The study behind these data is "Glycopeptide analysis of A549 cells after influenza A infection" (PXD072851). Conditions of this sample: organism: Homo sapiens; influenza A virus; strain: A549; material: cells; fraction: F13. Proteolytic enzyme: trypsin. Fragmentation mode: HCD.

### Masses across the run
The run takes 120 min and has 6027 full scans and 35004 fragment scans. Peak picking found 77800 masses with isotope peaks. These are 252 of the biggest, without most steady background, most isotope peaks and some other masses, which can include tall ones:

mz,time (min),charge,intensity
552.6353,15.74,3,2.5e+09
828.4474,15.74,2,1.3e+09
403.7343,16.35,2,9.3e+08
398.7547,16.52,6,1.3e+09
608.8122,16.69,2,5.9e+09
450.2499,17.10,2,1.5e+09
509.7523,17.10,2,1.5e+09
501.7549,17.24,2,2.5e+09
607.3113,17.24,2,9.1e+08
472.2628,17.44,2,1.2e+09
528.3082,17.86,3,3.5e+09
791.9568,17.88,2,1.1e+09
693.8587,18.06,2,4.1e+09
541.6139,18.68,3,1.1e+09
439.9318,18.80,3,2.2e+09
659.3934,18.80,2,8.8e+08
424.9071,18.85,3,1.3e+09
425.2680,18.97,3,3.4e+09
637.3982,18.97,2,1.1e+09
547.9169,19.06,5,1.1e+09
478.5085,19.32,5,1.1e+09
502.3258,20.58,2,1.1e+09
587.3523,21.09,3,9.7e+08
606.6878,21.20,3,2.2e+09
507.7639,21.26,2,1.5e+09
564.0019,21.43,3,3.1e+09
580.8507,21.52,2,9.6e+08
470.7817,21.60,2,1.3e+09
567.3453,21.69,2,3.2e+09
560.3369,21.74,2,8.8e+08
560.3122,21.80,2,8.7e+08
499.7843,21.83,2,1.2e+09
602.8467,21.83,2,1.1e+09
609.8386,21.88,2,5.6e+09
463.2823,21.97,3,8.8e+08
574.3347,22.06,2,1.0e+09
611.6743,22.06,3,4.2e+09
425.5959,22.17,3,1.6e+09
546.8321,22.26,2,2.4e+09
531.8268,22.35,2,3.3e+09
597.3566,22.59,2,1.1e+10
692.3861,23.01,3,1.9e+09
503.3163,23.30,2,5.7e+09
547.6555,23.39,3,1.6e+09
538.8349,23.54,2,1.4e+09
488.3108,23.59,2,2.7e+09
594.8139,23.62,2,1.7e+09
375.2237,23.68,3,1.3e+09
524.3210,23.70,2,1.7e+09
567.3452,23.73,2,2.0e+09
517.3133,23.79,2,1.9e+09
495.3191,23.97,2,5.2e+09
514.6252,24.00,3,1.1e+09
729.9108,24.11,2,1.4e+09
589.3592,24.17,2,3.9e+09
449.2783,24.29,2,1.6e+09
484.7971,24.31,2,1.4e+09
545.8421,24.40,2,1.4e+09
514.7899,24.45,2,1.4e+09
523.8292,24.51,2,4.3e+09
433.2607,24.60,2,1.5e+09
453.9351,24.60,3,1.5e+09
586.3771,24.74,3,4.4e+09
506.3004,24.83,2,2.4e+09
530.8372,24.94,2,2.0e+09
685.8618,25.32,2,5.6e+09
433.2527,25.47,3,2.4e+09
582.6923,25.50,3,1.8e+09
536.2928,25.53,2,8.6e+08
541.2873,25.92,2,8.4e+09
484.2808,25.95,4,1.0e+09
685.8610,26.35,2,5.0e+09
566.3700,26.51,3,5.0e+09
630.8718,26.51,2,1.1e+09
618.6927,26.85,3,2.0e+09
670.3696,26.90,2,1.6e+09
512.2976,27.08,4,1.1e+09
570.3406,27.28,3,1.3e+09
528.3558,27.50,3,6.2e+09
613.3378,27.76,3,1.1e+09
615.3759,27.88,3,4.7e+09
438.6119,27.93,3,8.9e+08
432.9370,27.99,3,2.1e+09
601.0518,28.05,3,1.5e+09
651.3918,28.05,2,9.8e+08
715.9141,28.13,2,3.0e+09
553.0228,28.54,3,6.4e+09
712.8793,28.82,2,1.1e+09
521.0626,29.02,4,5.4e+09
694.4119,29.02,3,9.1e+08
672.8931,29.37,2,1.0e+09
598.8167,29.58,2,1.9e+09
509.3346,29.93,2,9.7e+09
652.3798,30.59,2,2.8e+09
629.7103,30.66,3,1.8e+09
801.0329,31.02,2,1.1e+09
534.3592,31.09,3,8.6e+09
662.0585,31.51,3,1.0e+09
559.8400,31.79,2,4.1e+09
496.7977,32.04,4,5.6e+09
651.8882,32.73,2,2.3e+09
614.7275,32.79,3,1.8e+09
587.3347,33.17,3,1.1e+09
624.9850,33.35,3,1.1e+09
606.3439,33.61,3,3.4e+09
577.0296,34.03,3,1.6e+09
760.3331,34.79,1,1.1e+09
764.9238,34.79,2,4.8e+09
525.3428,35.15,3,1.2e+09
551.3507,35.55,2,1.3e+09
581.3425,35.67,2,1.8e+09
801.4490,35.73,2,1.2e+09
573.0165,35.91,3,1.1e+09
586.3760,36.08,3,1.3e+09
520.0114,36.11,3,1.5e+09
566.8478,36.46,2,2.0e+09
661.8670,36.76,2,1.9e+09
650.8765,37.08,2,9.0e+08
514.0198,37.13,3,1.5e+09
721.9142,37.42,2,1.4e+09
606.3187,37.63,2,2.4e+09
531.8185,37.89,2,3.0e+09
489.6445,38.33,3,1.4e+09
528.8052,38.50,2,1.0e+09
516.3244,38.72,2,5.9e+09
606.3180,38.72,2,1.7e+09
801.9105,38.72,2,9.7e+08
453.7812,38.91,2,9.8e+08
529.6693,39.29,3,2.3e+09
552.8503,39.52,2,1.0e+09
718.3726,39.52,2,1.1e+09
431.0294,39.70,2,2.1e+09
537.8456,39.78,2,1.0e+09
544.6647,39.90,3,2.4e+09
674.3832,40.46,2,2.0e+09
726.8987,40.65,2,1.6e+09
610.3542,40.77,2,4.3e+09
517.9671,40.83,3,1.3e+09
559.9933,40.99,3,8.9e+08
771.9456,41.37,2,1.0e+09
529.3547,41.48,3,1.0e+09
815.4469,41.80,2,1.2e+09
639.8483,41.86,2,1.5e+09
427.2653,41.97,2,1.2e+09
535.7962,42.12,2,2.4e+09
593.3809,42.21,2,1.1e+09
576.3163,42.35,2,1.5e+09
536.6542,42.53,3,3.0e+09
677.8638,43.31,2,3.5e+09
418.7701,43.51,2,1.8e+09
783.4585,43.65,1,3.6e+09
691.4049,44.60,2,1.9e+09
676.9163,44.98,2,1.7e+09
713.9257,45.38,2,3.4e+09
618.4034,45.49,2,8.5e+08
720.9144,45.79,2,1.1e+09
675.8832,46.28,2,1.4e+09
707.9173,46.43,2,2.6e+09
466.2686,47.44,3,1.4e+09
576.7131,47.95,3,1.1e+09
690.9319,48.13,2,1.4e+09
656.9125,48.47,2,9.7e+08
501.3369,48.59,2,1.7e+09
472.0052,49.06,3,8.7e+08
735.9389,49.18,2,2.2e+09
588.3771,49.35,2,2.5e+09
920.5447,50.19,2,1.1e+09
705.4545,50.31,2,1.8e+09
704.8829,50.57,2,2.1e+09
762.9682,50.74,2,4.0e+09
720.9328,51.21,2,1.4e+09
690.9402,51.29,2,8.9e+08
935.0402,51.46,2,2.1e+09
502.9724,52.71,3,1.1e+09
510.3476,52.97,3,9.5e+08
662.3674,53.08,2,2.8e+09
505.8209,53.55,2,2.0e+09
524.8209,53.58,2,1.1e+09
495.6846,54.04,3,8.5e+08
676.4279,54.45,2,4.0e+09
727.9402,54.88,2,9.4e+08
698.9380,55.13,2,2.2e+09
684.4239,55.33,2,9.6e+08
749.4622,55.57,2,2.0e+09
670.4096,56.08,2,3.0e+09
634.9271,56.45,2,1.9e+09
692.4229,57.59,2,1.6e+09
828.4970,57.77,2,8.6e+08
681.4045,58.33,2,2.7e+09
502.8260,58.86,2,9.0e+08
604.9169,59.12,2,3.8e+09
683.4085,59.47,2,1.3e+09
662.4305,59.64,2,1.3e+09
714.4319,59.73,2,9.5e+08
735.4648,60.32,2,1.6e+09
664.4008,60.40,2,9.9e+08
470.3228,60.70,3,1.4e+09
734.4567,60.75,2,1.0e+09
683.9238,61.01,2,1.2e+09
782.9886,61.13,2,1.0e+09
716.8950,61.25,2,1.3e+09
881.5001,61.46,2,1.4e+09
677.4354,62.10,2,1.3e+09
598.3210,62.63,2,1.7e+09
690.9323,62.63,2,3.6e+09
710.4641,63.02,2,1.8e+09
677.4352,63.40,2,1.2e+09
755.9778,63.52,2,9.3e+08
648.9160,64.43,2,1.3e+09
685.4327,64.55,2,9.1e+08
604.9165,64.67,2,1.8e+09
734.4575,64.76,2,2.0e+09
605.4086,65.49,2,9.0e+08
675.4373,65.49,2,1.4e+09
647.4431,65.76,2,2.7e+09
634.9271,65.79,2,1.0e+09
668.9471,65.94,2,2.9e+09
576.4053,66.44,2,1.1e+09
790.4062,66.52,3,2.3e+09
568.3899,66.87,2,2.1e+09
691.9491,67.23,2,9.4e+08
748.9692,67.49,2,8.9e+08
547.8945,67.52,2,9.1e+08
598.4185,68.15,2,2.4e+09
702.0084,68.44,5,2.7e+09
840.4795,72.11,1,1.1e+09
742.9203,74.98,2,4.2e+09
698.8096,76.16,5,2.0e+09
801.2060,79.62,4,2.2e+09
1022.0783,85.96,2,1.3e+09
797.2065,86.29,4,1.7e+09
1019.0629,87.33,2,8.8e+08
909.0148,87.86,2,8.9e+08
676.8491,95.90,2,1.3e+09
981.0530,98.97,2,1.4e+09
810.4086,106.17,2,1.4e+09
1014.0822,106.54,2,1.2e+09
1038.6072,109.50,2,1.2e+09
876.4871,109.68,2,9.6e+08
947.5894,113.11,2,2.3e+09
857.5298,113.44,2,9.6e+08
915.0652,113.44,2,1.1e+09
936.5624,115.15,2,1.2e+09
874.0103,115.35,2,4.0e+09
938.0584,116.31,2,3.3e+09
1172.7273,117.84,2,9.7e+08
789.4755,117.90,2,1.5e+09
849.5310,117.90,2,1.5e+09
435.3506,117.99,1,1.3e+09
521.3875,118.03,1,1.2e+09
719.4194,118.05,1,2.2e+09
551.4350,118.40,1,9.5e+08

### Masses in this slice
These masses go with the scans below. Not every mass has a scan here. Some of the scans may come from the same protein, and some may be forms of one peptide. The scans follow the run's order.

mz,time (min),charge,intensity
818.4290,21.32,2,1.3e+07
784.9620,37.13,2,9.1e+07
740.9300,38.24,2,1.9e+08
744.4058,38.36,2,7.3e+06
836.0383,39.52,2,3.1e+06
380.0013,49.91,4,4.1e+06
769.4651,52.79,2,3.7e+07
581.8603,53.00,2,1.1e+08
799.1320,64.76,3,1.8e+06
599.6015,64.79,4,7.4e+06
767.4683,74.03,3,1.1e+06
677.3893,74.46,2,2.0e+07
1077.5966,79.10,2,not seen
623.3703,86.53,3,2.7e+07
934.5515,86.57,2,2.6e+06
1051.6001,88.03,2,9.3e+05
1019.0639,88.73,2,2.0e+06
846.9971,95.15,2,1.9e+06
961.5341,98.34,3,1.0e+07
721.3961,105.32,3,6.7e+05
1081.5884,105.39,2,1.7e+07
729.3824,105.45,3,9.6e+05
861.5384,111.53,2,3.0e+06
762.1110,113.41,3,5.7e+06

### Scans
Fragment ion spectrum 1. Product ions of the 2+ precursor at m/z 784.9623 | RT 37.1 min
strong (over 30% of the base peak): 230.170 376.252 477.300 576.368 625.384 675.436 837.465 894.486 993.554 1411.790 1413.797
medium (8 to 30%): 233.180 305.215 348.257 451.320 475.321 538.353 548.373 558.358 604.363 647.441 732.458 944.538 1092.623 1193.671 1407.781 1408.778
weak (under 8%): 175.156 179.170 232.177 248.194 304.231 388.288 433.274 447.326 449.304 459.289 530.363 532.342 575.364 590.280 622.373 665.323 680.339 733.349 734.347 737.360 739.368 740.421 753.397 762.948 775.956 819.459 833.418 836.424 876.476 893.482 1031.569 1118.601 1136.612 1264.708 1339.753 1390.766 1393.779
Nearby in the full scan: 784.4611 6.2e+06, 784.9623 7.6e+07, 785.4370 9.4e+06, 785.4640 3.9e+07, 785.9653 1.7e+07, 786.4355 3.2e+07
What each peak is:
451.320 y1
538.353 y2
625.384 y3
837.465 y5
894.486 y6
993.554 y7
1092.623 y8
1193.671 y9
376.252 b1
477.300 b2
576.368 b3
675.436 b4
732.458 b5
944.538 b7
1031.569 b8
1118.601 b9
819.459 y5-H2O
876.476 y6-H2O
459.289 b2-H2O
558.358 b3-H2O
348.257 a1
449.304 a2
548.373 a3
647.441 a4
775.956 prec-H2O++
305.215 cleaved tag
Rank 1: [+304.2071]-ATVVGPDSSK[+304.2071] (99%)
Protein: Protein RRP5 homolog (PDCD11, Q14690)

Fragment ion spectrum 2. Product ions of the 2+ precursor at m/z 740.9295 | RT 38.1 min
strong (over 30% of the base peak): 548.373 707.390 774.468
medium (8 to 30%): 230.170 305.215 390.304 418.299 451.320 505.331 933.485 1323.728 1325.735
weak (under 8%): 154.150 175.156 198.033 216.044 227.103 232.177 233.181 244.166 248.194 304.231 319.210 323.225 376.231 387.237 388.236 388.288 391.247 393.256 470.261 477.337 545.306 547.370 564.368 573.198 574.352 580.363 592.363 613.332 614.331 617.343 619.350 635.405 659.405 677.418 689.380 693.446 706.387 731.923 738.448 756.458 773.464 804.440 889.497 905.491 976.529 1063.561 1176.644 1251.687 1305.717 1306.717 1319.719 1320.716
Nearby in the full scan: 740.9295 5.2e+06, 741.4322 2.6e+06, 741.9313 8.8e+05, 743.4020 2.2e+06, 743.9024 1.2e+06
What each peak is:
451.320 y1
548.373 y2
677.418 y3
774.468 y4
889.497 y5
976.529 y6
1063.561 y7
418.299 b1
505.331 b2
592.363 b3
707.390 b4
804.440 b5
933.485 b6
659.405 y3-H2O
756.458 y4-H2O
574.352 b3-H2O
689.380 b4-H2O
390.304 a1
477.337 a2
564.368 a3
905.491 a6
731.923 prec-H2O++
227.103 internal PE
305.215 cleaved tag
Rank 1: [+304.2071]-LSSDPEPK[+304.2071] (99%)
Protein: Protein RRP5 homolog (PDCD11, Q14690)

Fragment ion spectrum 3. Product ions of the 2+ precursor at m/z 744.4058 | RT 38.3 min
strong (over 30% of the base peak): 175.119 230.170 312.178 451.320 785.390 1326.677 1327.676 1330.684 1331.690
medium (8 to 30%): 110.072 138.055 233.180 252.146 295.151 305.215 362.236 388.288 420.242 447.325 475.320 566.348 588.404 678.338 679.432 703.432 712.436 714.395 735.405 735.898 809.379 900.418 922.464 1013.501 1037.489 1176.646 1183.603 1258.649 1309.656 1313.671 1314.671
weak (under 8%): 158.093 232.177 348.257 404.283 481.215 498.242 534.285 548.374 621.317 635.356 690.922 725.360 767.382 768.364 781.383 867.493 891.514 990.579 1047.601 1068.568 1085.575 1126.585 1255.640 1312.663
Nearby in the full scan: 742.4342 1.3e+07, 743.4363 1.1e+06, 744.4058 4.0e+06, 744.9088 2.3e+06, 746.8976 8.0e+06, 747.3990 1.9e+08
What each peak is:
175.119 y1
312.178 y2
498.242 y4
785.390 y7
900.418 y8
1013.501 y9
1126.585 y10
362.236 b1
475.320 b2
588.404 b3
703.432 b4
891.514 b6
990.579 b7
1047.601 b8
1176.646 b9
158.093 y1-NH3
295.151 y2-NH3
481.215 y4-NH3
767.382 y7-H2O
768.364 y7-NH3
447.325 a2
735.405 prec-H2O++
735.898 prec-NH3++
110.072 immonium H
305.215 cleaved tag
Rank 1: [+304.2071]-GIIDSTVGEHR (90%)
Protein: Plasma membrane calcium-transporting ATPase 4 (ATP2B4, P23634)

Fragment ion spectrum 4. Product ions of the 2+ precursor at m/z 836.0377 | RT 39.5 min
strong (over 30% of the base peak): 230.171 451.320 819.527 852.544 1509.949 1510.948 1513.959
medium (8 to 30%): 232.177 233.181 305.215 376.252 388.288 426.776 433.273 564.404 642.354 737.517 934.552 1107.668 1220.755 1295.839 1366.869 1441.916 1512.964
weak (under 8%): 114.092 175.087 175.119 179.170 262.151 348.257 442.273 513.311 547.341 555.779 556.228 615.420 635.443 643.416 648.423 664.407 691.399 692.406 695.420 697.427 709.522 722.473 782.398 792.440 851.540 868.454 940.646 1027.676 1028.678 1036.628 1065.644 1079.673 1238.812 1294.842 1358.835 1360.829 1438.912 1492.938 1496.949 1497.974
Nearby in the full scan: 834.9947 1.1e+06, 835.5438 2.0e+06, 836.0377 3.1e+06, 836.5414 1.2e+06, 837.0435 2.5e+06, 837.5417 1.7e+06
What each peak is:
451.320 y1
564.404 y2
635.443 y3
722.473 y4
819.527 y5
934.552 y6
737.517 b1
852.544 b2
1036.628 b4
1107.668 b5
1220.755 b6
709.522 a1
1079.673 a5
305.215 cleaved tag
Rank 1: [+304.2071]-K[+304.2071]DPSALK[+304.2071] (99%)
Protein: rRNA-processing protein FCF1 homolog (FCF1, Q9Y324)

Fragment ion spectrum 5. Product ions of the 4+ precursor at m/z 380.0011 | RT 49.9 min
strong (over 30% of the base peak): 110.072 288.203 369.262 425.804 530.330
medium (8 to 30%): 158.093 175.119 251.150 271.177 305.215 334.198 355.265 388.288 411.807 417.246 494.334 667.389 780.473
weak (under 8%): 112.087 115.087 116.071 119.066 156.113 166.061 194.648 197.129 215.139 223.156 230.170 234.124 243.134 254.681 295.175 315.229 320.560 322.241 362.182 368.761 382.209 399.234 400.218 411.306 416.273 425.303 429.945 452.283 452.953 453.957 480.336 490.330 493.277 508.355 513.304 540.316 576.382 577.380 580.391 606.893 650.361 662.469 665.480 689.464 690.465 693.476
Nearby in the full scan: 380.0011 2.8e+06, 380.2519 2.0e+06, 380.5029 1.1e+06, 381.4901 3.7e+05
What each peak is: -
Rank 1: unknown

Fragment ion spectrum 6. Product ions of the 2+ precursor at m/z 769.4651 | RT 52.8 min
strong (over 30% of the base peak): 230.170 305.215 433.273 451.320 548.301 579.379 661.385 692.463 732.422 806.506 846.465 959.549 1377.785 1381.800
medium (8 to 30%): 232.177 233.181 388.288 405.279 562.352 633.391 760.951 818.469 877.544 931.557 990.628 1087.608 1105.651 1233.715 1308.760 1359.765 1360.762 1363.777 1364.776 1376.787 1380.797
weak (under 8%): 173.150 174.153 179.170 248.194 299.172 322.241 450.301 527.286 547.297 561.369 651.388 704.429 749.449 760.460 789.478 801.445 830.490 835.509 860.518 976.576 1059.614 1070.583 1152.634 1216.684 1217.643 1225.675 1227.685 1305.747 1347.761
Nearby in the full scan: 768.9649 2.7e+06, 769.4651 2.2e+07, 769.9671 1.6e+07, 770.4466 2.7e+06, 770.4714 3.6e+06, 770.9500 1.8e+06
What each peak is:
451.320 y1
579.379 y2
692.463 y3
806.506 y4
877.544 y5
990.628 y6
1105.651 y7
433.273 b1
548.301 b2
661.385 b3
732.422 b4
846.465 b5
959.549 b6
1087.608 b7
561.369 y2-H2O
562.352 y2-NH3
789.478 y4-NH3
860.518 y5-NH3
1070.583 b7-NH3
405.279 a1
633.391 a3
704.429 a4
818.469 a5
931.557 a6
1059.614 a7
760.460 prec-H2O++
760.951 prec-NH3++
299.172 internal LAN
305.215 cleaved tag
Rank 1: [+304.2071]-QDLANLQK[+304.2071] (99%)
Protein: A-kinase anchor protein 13 (AKAP13, Q12802)

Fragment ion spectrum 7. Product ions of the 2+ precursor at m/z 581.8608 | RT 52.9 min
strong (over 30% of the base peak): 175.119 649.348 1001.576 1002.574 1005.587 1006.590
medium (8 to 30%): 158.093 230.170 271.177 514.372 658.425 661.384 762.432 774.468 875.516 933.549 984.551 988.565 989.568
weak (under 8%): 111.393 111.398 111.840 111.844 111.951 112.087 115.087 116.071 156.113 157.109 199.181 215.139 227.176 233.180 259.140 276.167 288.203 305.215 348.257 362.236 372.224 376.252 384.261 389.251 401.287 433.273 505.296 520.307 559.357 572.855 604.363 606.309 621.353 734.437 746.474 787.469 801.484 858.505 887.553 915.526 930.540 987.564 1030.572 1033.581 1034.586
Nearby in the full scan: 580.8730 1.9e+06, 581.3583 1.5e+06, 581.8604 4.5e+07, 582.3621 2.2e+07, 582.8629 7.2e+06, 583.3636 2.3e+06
What each peak is:
175.119 y1
288.203 y2
401.287 y3
514.372 y4
801.484 y7
362.236 b1
433.273 b2
520.307 b3
649.348 b4
762.432 b5
875.516 b6
157.109 y1-H2O
158.093 y1-NH3
271.177 y2-NH3
384.261 y3-NH3
621.353 a4
734.437 a5
572.855 prec-H2O++
112.087 immonium R-NH3
305.215 cleaved tag
Rank 1: [+304.2071]-GASEIILR (95%)
Protein: Plasma membrane calcium-transporting ATPase 4 (ATP2B4, P23634)
Likely interfering peptide: [+304.2071]-AEVGILTR [z=2] - y2 276.167, y3 389.251, b2 505.296, y5 559.357, b3 604.363, y6 658.425, b4 661.384, b5 774.468, y7 787.469, b6 887.553

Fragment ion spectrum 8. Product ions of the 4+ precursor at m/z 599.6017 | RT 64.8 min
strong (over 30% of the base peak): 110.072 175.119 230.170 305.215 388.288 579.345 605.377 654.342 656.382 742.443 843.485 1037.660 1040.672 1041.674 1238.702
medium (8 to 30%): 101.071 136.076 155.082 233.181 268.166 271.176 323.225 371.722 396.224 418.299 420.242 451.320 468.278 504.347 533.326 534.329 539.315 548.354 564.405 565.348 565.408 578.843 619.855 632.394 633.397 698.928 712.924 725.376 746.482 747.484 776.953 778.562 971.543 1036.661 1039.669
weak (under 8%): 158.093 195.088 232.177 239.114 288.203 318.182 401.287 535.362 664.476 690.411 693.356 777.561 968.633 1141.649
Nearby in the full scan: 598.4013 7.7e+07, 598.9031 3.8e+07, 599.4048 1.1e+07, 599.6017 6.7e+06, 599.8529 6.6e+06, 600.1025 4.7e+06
What each peak is:
175.119 y1
288.203 y2
401.287 y3
548.354 y4
605.377 y5
742.443 y6
371.722 y6++
843.485 y7
971.543 y8
1141.649 y10
1238.702 y11
619.855 y11++
468.278 b1
539.315 b2
654.342 b3
725.376 b4
579.345 b5++
656.382 b7++
712.924 b8++
776.953 b9++
158.093 y1-NH3
271.176 y2-NH3
155.082 internal PG
195.088 internal HG
239.114 internal TH
268.166 internal PGL
318.182 internal GFI
396.224 internal PGLQ
504.347 internal AK[+304.2071]
690.411 internal ADAK[+304.2071]
101.071 immonium Q
110.072 immonium H
136.076 immonium Y
305.215 cleaved tag
Rank 1: [+304.2071]-YADAK[+304.2071]PGLQTHGFIIR (99%)
Protein: Protein RRP5 homolog (PDCD11, Q14690)

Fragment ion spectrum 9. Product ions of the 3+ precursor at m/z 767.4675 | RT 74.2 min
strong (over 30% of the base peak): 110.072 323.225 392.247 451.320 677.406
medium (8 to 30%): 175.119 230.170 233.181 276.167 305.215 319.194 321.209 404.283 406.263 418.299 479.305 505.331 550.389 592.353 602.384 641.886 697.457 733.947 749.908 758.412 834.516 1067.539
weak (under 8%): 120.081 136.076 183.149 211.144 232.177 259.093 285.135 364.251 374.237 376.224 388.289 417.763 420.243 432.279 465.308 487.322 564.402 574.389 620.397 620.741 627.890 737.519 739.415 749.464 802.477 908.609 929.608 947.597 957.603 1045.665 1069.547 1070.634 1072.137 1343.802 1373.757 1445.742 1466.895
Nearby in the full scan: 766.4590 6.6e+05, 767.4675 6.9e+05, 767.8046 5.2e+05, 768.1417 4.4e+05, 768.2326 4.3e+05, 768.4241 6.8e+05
What each peak is:
451.320 y1
550.389 y2
697.457 y3
834.516 y4
417.763 y4++
947.597 y5
1343.802 y9
737.519 b1
957.603 b3
479.305 b3++
592.353 b5++
641.886 b6++
677.406 b7++
1466.895 b8
733.947 b8++
802.477 b9++
929.608 a3
110.072 immonium H
120.081 immonium F
136.076 immonium Y
305.215 cleaved tag
Rank 1: [+304.2071]-K[+304.2071]GYPEVALHFVK[+304.2071] (99%)
Protein: Coatomer subunit alpha (COPA, P53621)

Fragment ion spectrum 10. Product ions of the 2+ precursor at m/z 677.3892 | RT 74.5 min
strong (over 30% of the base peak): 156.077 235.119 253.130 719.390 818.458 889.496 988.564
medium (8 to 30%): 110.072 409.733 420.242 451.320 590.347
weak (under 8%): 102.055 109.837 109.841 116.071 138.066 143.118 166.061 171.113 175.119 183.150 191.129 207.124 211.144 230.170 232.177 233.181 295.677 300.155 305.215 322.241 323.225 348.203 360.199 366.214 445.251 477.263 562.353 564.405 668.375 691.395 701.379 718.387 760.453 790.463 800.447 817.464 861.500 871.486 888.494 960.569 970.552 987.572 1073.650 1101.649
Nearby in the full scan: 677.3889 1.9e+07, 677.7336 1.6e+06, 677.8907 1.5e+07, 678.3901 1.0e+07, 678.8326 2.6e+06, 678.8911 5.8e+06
What each peak is:
156.077 y1
253.130 y2
366.214 y3
420.242 b1
477.263 b2
590.347 b3
719.390 b4
818.458 b5
889.496 b6
988.564 b7
1101.649 b8
138.066 y1-H2O
235.119 y2-H2O
348.203 y3-H2O
701.379 b4-H2O
800.447 b5-H2O
871.486 b6-H2O
970.552 b7-H2O
562.353 a3
691.395 a4
790.463 a5
861.500 a6
960.569 a7
1073.650 a8
143.118 internal GL-CO
171.113 internal GL
183.150 internal LP-CO
211.144 internal LP
300.155 internal GLE
102.055 immonium E
110.072 immonium H
305.215 cleaved tag
Rank 1: [+304.2071]-DGLEVAVLPH (99%)
Protein: Protein RRP5 homolog (PDCD11, Q14690)

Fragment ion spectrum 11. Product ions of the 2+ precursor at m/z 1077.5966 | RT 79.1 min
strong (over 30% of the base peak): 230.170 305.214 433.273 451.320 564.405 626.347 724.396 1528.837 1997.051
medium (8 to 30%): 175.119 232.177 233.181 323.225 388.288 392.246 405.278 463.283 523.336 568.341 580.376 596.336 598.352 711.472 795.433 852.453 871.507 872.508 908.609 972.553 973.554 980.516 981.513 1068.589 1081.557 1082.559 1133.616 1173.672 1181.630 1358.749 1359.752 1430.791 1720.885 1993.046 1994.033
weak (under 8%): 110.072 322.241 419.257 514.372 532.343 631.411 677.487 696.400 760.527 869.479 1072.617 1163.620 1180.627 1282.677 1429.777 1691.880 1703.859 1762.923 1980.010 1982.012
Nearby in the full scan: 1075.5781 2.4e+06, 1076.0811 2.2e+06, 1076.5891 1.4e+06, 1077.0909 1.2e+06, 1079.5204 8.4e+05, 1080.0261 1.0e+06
What each peak is:
451.320 y1
564.405 y2
711.472 y3
871.507 y4
972.553 y5
433.273 b1
596.336 b2
724.396 b3
795.433 b4
852.453 b5
980.516 b6
1081.557 b7
1180.627 b8
405.278 a1
568.341 a2
696.400 a3
305.214 cleaved tag
872.508 y4 iso1
973.554 y5 iso1
981.513 b6 iso1
1082.559 b7 iso1
1181.630 b8 iso1
Rank 1: [+304.2071]-QYQAGQTVTC[+57.0215]FLK[+304.2071] picked at isotope +2 (95%)
Protein: Protein RRP5 homolog (PDCD11, Q14690)

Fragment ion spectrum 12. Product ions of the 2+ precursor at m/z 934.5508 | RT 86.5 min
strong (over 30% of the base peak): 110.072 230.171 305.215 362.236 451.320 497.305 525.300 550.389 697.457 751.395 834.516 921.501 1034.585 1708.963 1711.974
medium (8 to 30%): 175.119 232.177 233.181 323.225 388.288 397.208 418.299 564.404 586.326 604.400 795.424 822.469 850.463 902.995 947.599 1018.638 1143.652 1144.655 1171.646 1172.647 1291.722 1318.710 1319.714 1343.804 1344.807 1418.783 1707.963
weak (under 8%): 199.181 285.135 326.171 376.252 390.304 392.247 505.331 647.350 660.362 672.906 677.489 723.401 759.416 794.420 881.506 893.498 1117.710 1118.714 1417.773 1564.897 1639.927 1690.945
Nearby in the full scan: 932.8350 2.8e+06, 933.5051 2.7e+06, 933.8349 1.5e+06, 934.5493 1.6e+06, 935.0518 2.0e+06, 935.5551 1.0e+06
Relative to scan 9, this peptide measures about 432.29 Da lighter. The peaks in common include that scan's y1, y2, y3, y4, y5 and y9. Shifted by that mass, divided by the ion's charge: that scan's b3 to 525.300 (b2 here), b8 to 1034.585 (b7 here), b9++ to 586.326 (b8++ here).
What each peak is:
451.320 y1
550.389 y2
697.457 y3
834.516 y4
947.599 y5
1018.638 y6
1117.710 y7
1343.804 y9
362.236 b1
525.300 b2
751.395 b4
850.463 b5
921.501 b6
1034.585 b7
1171.646 b8
586.326 b8++
1318.710 b9
1417.773 b10
497.305 a2
723.401 a4
822.469 a5
1143.652 a8
285.135 internal HF
326.171 internal PEV
397.208 internal PEVA
647.350 internal PEVALH
110.072 immonium H
305.215 cleaved tag
1118.714 y7 iso1
1144.655 a8 iso1
1172.647 b8 iso1
1319.714 b9 iso1
Rank 1: [+304.2071]-GYPEVALHFVK[+304.2071] (99%)
Protein: Coatomer subunit alpha (COPA, P53621)

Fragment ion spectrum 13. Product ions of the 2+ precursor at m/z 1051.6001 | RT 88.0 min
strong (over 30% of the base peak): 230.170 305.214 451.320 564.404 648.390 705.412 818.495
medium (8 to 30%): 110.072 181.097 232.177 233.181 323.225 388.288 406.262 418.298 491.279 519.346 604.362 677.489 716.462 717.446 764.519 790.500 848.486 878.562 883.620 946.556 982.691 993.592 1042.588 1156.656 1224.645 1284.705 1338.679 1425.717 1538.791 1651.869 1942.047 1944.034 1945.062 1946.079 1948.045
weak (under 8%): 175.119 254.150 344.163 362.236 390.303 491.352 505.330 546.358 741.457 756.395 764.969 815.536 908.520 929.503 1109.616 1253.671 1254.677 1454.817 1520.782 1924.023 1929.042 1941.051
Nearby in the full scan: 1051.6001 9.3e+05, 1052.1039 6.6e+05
What each peak is:
451.320 y1
564.404 y2
677.489 y3
764.519 y4
878.562 y5
993.592 y6
1156.656 y7
1284.705 y8
1454.817 y10
406.262 b1
519.346 b2
648.390 b3
705.412 b4
818.495 b5
946.556 b6
1109.616 b7
1224.645 b8
1338.679 b9
1425.717 b10
1538.791 b11
1520.782 b11-H2O
491.352 a2
790.500 a5
305.214 cleaved tag
Rank 1: [+304.2071]-TLEGIQYDNSILK[+304.2071] (99%)
Protein: Isoform 4 of Inhibitor of nuclear factor kappa-B kinase-interacting protein (IKBIP, Q70UQ0-4)

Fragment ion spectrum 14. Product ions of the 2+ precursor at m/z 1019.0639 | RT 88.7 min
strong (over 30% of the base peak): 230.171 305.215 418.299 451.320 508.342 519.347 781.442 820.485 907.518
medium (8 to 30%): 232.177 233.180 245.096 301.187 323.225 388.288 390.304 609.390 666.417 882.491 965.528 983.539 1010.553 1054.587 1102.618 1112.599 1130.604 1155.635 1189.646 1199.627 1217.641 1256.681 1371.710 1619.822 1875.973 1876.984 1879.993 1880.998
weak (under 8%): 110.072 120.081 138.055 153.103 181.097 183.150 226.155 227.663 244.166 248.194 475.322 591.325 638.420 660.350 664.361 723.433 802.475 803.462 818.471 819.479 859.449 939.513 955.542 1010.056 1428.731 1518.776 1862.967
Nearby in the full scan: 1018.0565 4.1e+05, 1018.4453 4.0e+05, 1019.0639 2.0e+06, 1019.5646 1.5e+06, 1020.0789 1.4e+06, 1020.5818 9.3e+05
What each peak is:
451.320 y1
508.342 y2
609.390 y3
723.433 y4
820.485 y5
907.518 y6
1054.587 y7
1155.635 y8
1256.681 y9
1371.710 y10
1518.776 y11
1619.822 y12
418.299 b1
519.347 b2
666.417 b3
781.442 b4
882.491 b5
983.539 b6
1130.604 b7
1217.641 b8
1428.731 b10
802.475 y5-H2O
803.462 y5-NH3
965.528 b6-H2O
1112.599 b7-H2O
1199.627 b8-H2O
390.304 a1
638.420 a3
955.542 a6
1102.618 a7
1189.646 a8
1010.056 prec-H2O++
1010.553 prec-NH3++
120.081 immonium F
305.215 cleaved tag
Rank 1: [+304.2071]-LTFDTTFSPNTGK[+304.2071] (99%)
Protein: Non-selective voltage-gated ion channel VDAC2 (VDAC2, P45880)

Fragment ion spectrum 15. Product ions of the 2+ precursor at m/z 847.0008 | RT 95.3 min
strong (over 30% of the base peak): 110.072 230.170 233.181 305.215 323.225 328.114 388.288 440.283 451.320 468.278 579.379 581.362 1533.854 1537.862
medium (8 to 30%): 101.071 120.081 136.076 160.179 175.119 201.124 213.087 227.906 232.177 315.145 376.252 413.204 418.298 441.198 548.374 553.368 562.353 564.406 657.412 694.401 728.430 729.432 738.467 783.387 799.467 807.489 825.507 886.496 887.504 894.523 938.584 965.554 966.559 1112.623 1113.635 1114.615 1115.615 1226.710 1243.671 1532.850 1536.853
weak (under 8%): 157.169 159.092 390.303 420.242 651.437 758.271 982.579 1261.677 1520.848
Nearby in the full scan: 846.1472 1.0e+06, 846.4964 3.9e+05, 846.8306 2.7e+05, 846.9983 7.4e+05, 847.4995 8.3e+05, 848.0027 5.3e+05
What each peak is:
451.320 y1
579.379 y2
694.401 y3
807.489 y4
894.523 y5
965.554 y6
1112.623 y7
468.278 b1
581.362 b2
728.430 b3
799.467 b4
886.496 b5
1114.615 b7
562.353 y2-NH3
440.283 a1
553.368 a2
101.071 immonium Q
120.081 immonium F
136.076 immonium Y
305.215 cleaved tag
966.559 y6 iso1
Rank 1: [+304.2071]-YIFASLDQK[+304.2071] (90%)
Protein: A-kinase anchor protein 13 (AKAP13, Q12802)

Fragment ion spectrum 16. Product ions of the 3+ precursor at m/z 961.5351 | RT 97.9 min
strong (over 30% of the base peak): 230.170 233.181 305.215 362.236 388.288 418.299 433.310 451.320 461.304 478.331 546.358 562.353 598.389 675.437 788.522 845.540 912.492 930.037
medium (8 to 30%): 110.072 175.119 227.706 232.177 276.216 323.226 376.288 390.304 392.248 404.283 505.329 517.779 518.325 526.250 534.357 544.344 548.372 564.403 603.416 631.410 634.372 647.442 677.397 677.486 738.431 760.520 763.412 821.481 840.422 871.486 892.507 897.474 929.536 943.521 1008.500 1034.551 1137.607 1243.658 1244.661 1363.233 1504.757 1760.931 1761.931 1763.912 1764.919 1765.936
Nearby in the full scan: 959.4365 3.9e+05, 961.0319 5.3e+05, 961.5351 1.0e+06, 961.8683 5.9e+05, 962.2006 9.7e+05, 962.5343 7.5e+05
What each peak is:
451.320 y1
738.431 y4
392.248 b1
505.329 b2
634.372 b3
763.412 b4
1008.500 b6
433.310 y1-H2O
305.215 cleaved tag
Rank 1: [+304.2071]-SLEEMNINTDIFK[+304.2071]SEAK[+304.2071] picked at isotope +1 (85%)
Protein: Isoform 4 of Inhibitor of nuclear factor kappa-B kinase-interacting protein (IKBIP, Q70UQ0-4)

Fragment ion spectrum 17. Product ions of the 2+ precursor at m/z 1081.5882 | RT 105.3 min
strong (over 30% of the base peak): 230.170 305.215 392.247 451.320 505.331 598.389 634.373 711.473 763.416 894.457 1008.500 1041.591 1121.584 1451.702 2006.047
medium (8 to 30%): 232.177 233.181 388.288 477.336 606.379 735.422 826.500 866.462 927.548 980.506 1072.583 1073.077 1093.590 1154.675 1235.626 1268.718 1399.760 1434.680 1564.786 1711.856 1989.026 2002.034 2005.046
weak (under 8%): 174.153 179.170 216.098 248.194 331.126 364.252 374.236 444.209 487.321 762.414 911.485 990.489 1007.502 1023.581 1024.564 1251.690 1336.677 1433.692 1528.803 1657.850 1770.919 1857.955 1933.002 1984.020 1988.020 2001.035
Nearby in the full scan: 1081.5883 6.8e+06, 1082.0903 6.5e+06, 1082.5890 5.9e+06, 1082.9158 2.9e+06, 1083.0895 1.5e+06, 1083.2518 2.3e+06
What each peak is:
451.320 y1
598.389 y2
711.473 y3
826.500 y4
927.548 y5
1041.591 y6
1154.675 y7
1268.718 y8
1399.760 y9
1528.803 y10
1657.850 y11
1770.919 y12
392.247 b1
505.331 b2
634.373 b3
763.416 b4
894.457 b5
1008.500 b6
1121.584 b7
1235.626 b8
1336.677 b9
1451.702 b10
1564.786 b11
1711.856 b12
1023.581 y6-H2O
1024.564 y6-NH3
1251.690 y8-NH3
487.321 b2-H2O
990.489 b6-H2O
1433.692 b10-H2O
1434.680 b10-NH3
364.252 a1
477.336 a2
606.379 a3
735.422 a4
866.462 a5
980.506 a6
1093.590 a7
1072.583 prec-H2O++
1073.077 prec-NH3++
216.098 internal NT
331.126 internal NTD
444.209 internal INTD
305.215 cleaved tag
Rank 1: [+304.2071]-SLEEMNINTDIFK[+304.2071] (99%)
Protein: Isoform 4 of Inhibitor of nuclear factor kappa-B kinase-interacting protein (IKBIP, Q70UQ0-4)

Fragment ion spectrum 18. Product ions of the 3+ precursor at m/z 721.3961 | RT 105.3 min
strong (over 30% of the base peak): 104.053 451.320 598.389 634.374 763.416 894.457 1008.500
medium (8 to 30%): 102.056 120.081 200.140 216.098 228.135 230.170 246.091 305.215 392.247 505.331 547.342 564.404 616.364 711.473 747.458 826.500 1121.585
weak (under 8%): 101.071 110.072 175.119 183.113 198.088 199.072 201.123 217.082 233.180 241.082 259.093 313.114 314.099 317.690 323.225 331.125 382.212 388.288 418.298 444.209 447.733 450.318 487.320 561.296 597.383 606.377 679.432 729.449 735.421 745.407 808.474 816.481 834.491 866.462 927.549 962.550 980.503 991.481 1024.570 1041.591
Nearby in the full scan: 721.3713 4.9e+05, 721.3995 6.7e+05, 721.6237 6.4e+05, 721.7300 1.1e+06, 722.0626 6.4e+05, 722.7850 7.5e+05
Same neutral mass as scan 17, in a different charge state and at about the same time. Shared peaks include that scan's b6, b7, y1, y2, y3, y4, y5 and y6.
What each peak is:
451.320 y1
598.389 y2
711.473 y3
826.500 y4
927.549 y5
1041.591 y6
392.247 b1
505.331 b2
634.374 b3
763.416 b4
894.457 b5
1008.500 b6
1121.585 b7
1024.570 y6-NH3
487.320 b2-H2O
616.364 b3-H2O
745.407 b4-H2O
991.481 b6-NH3
606.377 a3
735.421 a4
866.462 a5
980.503 a6
198.088 internal NT-H2O
199.072 internal TD-H2O
200.140 internal NI-CO
216.098 internal NT
217.082 internal TD
228.135 internal NI
241.082 internal EE-H2O
246.091 internal MN
259.093 internal EE
313.114 internal NTD-H2O
331.125 internal NTD
444.209 internal INTD
102.056 immonium E
104.053 immonium M
120.081 immonium F
305.215 cleaved tag
Rank 1: [+304.2071]-SLEEMNINTDIFK[+304.2071] (99%)
Protein: Isoform 4 of Inhibitor of nuclear factor kappa-B kinase-interacting protein (IKBIP, Q70UQ0-4)

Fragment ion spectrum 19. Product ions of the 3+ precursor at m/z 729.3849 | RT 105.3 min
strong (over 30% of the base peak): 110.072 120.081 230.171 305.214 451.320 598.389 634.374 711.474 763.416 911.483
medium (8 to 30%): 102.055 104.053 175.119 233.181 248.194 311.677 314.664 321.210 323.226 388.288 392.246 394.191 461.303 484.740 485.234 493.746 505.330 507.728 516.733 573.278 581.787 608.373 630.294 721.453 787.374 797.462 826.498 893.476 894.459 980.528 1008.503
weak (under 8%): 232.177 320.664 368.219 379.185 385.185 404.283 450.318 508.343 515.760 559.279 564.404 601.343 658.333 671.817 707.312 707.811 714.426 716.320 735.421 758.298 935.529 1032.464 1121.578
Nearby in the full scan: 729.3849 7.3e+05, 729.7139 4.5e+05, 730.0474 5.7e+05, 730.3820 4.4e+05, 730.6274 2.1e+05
What each peak is: -
Rank 1: unassigned

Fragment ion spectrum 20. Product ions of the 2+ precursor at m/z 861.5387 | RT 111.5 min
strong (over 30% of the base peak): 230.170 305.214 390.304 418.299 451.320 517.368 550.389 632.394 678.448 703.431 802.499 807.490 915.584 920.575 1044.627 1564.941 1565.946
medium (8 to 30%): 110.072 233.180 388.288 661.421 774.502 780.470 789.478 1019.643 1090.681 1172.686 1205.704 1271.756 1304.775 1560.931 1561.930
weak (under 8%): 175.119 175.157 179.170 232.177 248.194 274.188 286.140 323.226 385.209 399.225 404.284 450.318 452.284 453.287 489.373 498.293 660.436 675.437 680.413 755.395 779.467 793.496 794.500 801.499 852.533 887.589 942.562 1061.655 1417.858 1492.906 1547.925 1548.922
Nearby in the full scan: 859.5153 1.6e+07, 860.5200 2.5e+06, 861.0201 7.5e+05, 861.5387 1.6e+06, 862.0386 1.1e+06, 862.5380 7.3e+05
What each peak is:
451.320 y1
550.389 y2
678.448 y3
807.490 y4
920.575 y5
1019.643 y6
1090.681 y7
1205.704 y8
1304.775 y9
418.299 b1
517.368 b2
632.394 b3
703.431 b4
802.499 b5
915.584 b6
1044.627 b7
1172.686 b8
1271.756 b9
660.436 y3-H2O
661.421 y3-NH3
789.478 y4-H2O
390.304 a1
489.373 a2
675.437 a4
774.502 a5
887.589 a6
852.533 prec-H2O++
286.140 internal VDA
385.209 internal VDAV
399.225 internal DAVI
305.214 cleaved tag
Rank 1: [+304.2071]-IVDAVIEQVK[+304.2071] (99%)
Protein: A-kinase anchor protein 13 (AKAP13, Q12802)

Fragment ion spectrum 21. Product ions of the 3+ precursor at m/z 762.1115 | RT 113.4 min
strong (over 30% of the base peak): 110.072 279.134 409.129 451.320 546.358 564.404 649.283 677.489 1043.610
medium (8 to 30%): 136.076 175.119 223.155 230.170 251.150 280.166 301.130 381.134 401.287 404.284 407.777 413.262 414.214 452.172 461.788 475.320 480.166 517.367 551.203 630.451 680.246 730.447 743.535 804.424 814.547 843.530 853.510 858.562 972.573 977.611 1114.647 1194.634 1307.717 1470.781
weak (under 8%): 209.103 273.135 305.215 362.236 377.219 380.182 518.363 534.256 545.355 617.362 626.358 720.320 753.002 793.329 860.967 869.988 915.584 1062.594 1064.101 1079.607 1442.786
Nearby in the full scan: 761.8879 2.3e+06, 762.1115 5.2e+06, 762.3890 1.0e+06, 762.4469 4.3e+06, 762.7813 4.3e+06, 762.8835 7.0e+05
What each peak is:
451.320 y1
564.404 y2
677.489 y3
814.547 y4
407.777 y4++
977.611 y5
869.988 y12++
362.236 b1
475.320 b2
546.358 b3
853.510 b6
1079.607 b8
1194.634 b9
1307.717 b10
1470.781 b11
804.424 b12++
860.967 b13++
518.363 a3
1442.786 a11
223.155 internal HL-CO
251.150 internal HL
273.135 internal YH-CO
301.130 internal YH
414.214 internal LYH
534.256 internal PD[-18.0106]LPE
649.283 internal PD[-18.0106]LPED
110.072 immonium H
136.076 immonium Y
305.215 cleaved tag
Rank 1: [+304.2071]-GLAPD[-18.0106]LPEDLYHLIK[+304.2071] (80%)
Protein: Small ribosomal subunit protein uS15 (RPS13, P62277), if the peptide is right

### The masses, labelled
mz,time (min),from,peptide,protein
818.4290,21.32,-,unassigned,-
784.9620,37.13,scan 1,[+304.2071]-ATVVGPDSSK[+304.2071],PDCD11
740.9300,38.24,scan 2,[+304.2071]-LSSDPEPK[+304.2071],PDCD11
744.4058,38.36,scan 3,[+304.2071]-GIIDSTVGEHR,ATP2B4
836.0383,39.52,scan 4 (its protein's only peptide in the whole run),[+304.2071]-K[+304.2071]DPSALK[+304.2071],FCF1 (rests on one peptide)
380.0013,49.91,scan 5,unassigned,-
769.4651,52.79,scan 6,[+304.2071]-QDLANLQK[+304.2071],AKAP13
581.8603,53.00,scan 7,[+304.2071]-GASEIILR,ATP2B4
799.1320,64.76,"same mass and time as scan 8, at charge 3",[+304.2071]-YADAK[+304.2071]PGLQTHGFIIR,PDCD11
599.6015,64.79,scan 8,[+304.2071]-YADAK[+304.2071]PGLQTHGFIIR,PDCD11
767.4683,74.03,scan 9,[+304.2071]-K[+304.2071]GYPEVALHFVK[+304.2071],COPA
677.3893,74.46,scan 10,[+304.2071]-DGLEVAVLPH,PDCD11
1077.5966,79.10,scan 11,[+304.2071]-QYQAGQTVTC[+57.0215]FLK[+304.2071] picked at isotope +2,PDCD11
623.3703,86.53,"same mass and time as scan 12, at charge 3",[+304.2071]-GYPEVALHFVK[+304.2071],COPA
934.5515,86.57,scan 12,[+304.2071]-GYPEVALHFVK[+304.2071],COPA
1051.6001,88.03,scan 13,[+304.2071]-TLEGIQYDNSILK[+304.2071],IKBIP
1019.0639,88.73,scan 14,[+304.2071]-LTFDTTFSPNTGK[+304.2071],VDAC2
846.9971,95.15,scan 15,[+304.2071]-YIFASLDQK[+304.2071],AKAP13
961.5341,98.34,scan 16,[+304.2071]-SLEEMNINTDIFK[+304.2071]SEAK[+304.2071] picked at isotope +1,IKBIP
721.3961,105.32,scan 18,[+304.2071]-SLEEMNINTDIFK[+304.2071],IKBIP
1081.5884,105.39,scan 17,[+304.2071]-SLEEMNINTDIFK[+304.2071],IKBIP
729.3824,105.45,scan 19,unassigned,-
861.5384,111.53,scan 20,[+304.2071]-IVDAVIEQVK[+304.2071],AKAP13
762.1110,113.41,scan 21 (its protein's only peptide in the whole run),[+304.2071]-GLAPD[-18.0106]LPEDLYHLIK[+304.2071] (uncertain),"RPS13, if the peptide is right (rests on one peptide)"

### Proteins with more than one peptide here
- Scans 1, 2, 8, 10 and 11: 5 peptides of Protein RRP5 homolog (PDCD11, Q14690). These scans cover residues 536-551, 612-619, 649-658, 1145-1157 and 1205-1214 of its 1871 residues.
- Scans 3 and 7: 2 peptides of Plasma membrane calcium-transporting ATPase 4 (ATP2B4, P23634). These scans cover residues 592-599 and 767-777 of its 1241 residues.
- Scans 6, 15 and 20: 3 peptides of A-kinase anchor protein 13 (AKAP13, Q12802). These scans cover residues 1255-1264, 2269-2277 and 2582-2589 of its 2813 residues.
- Scans 9 and 12: 2 peptides of Coatomer subunit alpha (COPA, P53621). These scans cover residues 632-643 of its 1224 residues.
- Scans 13, 16, 17 and 18: 3 peptides of Isoform 4 of Inhibitor of nuclear factor kappa-B kinase-interacting protein (IKBIP, Q70UQ0-4). These scans cover residues 162-178 and 324-336 of its 377 residues.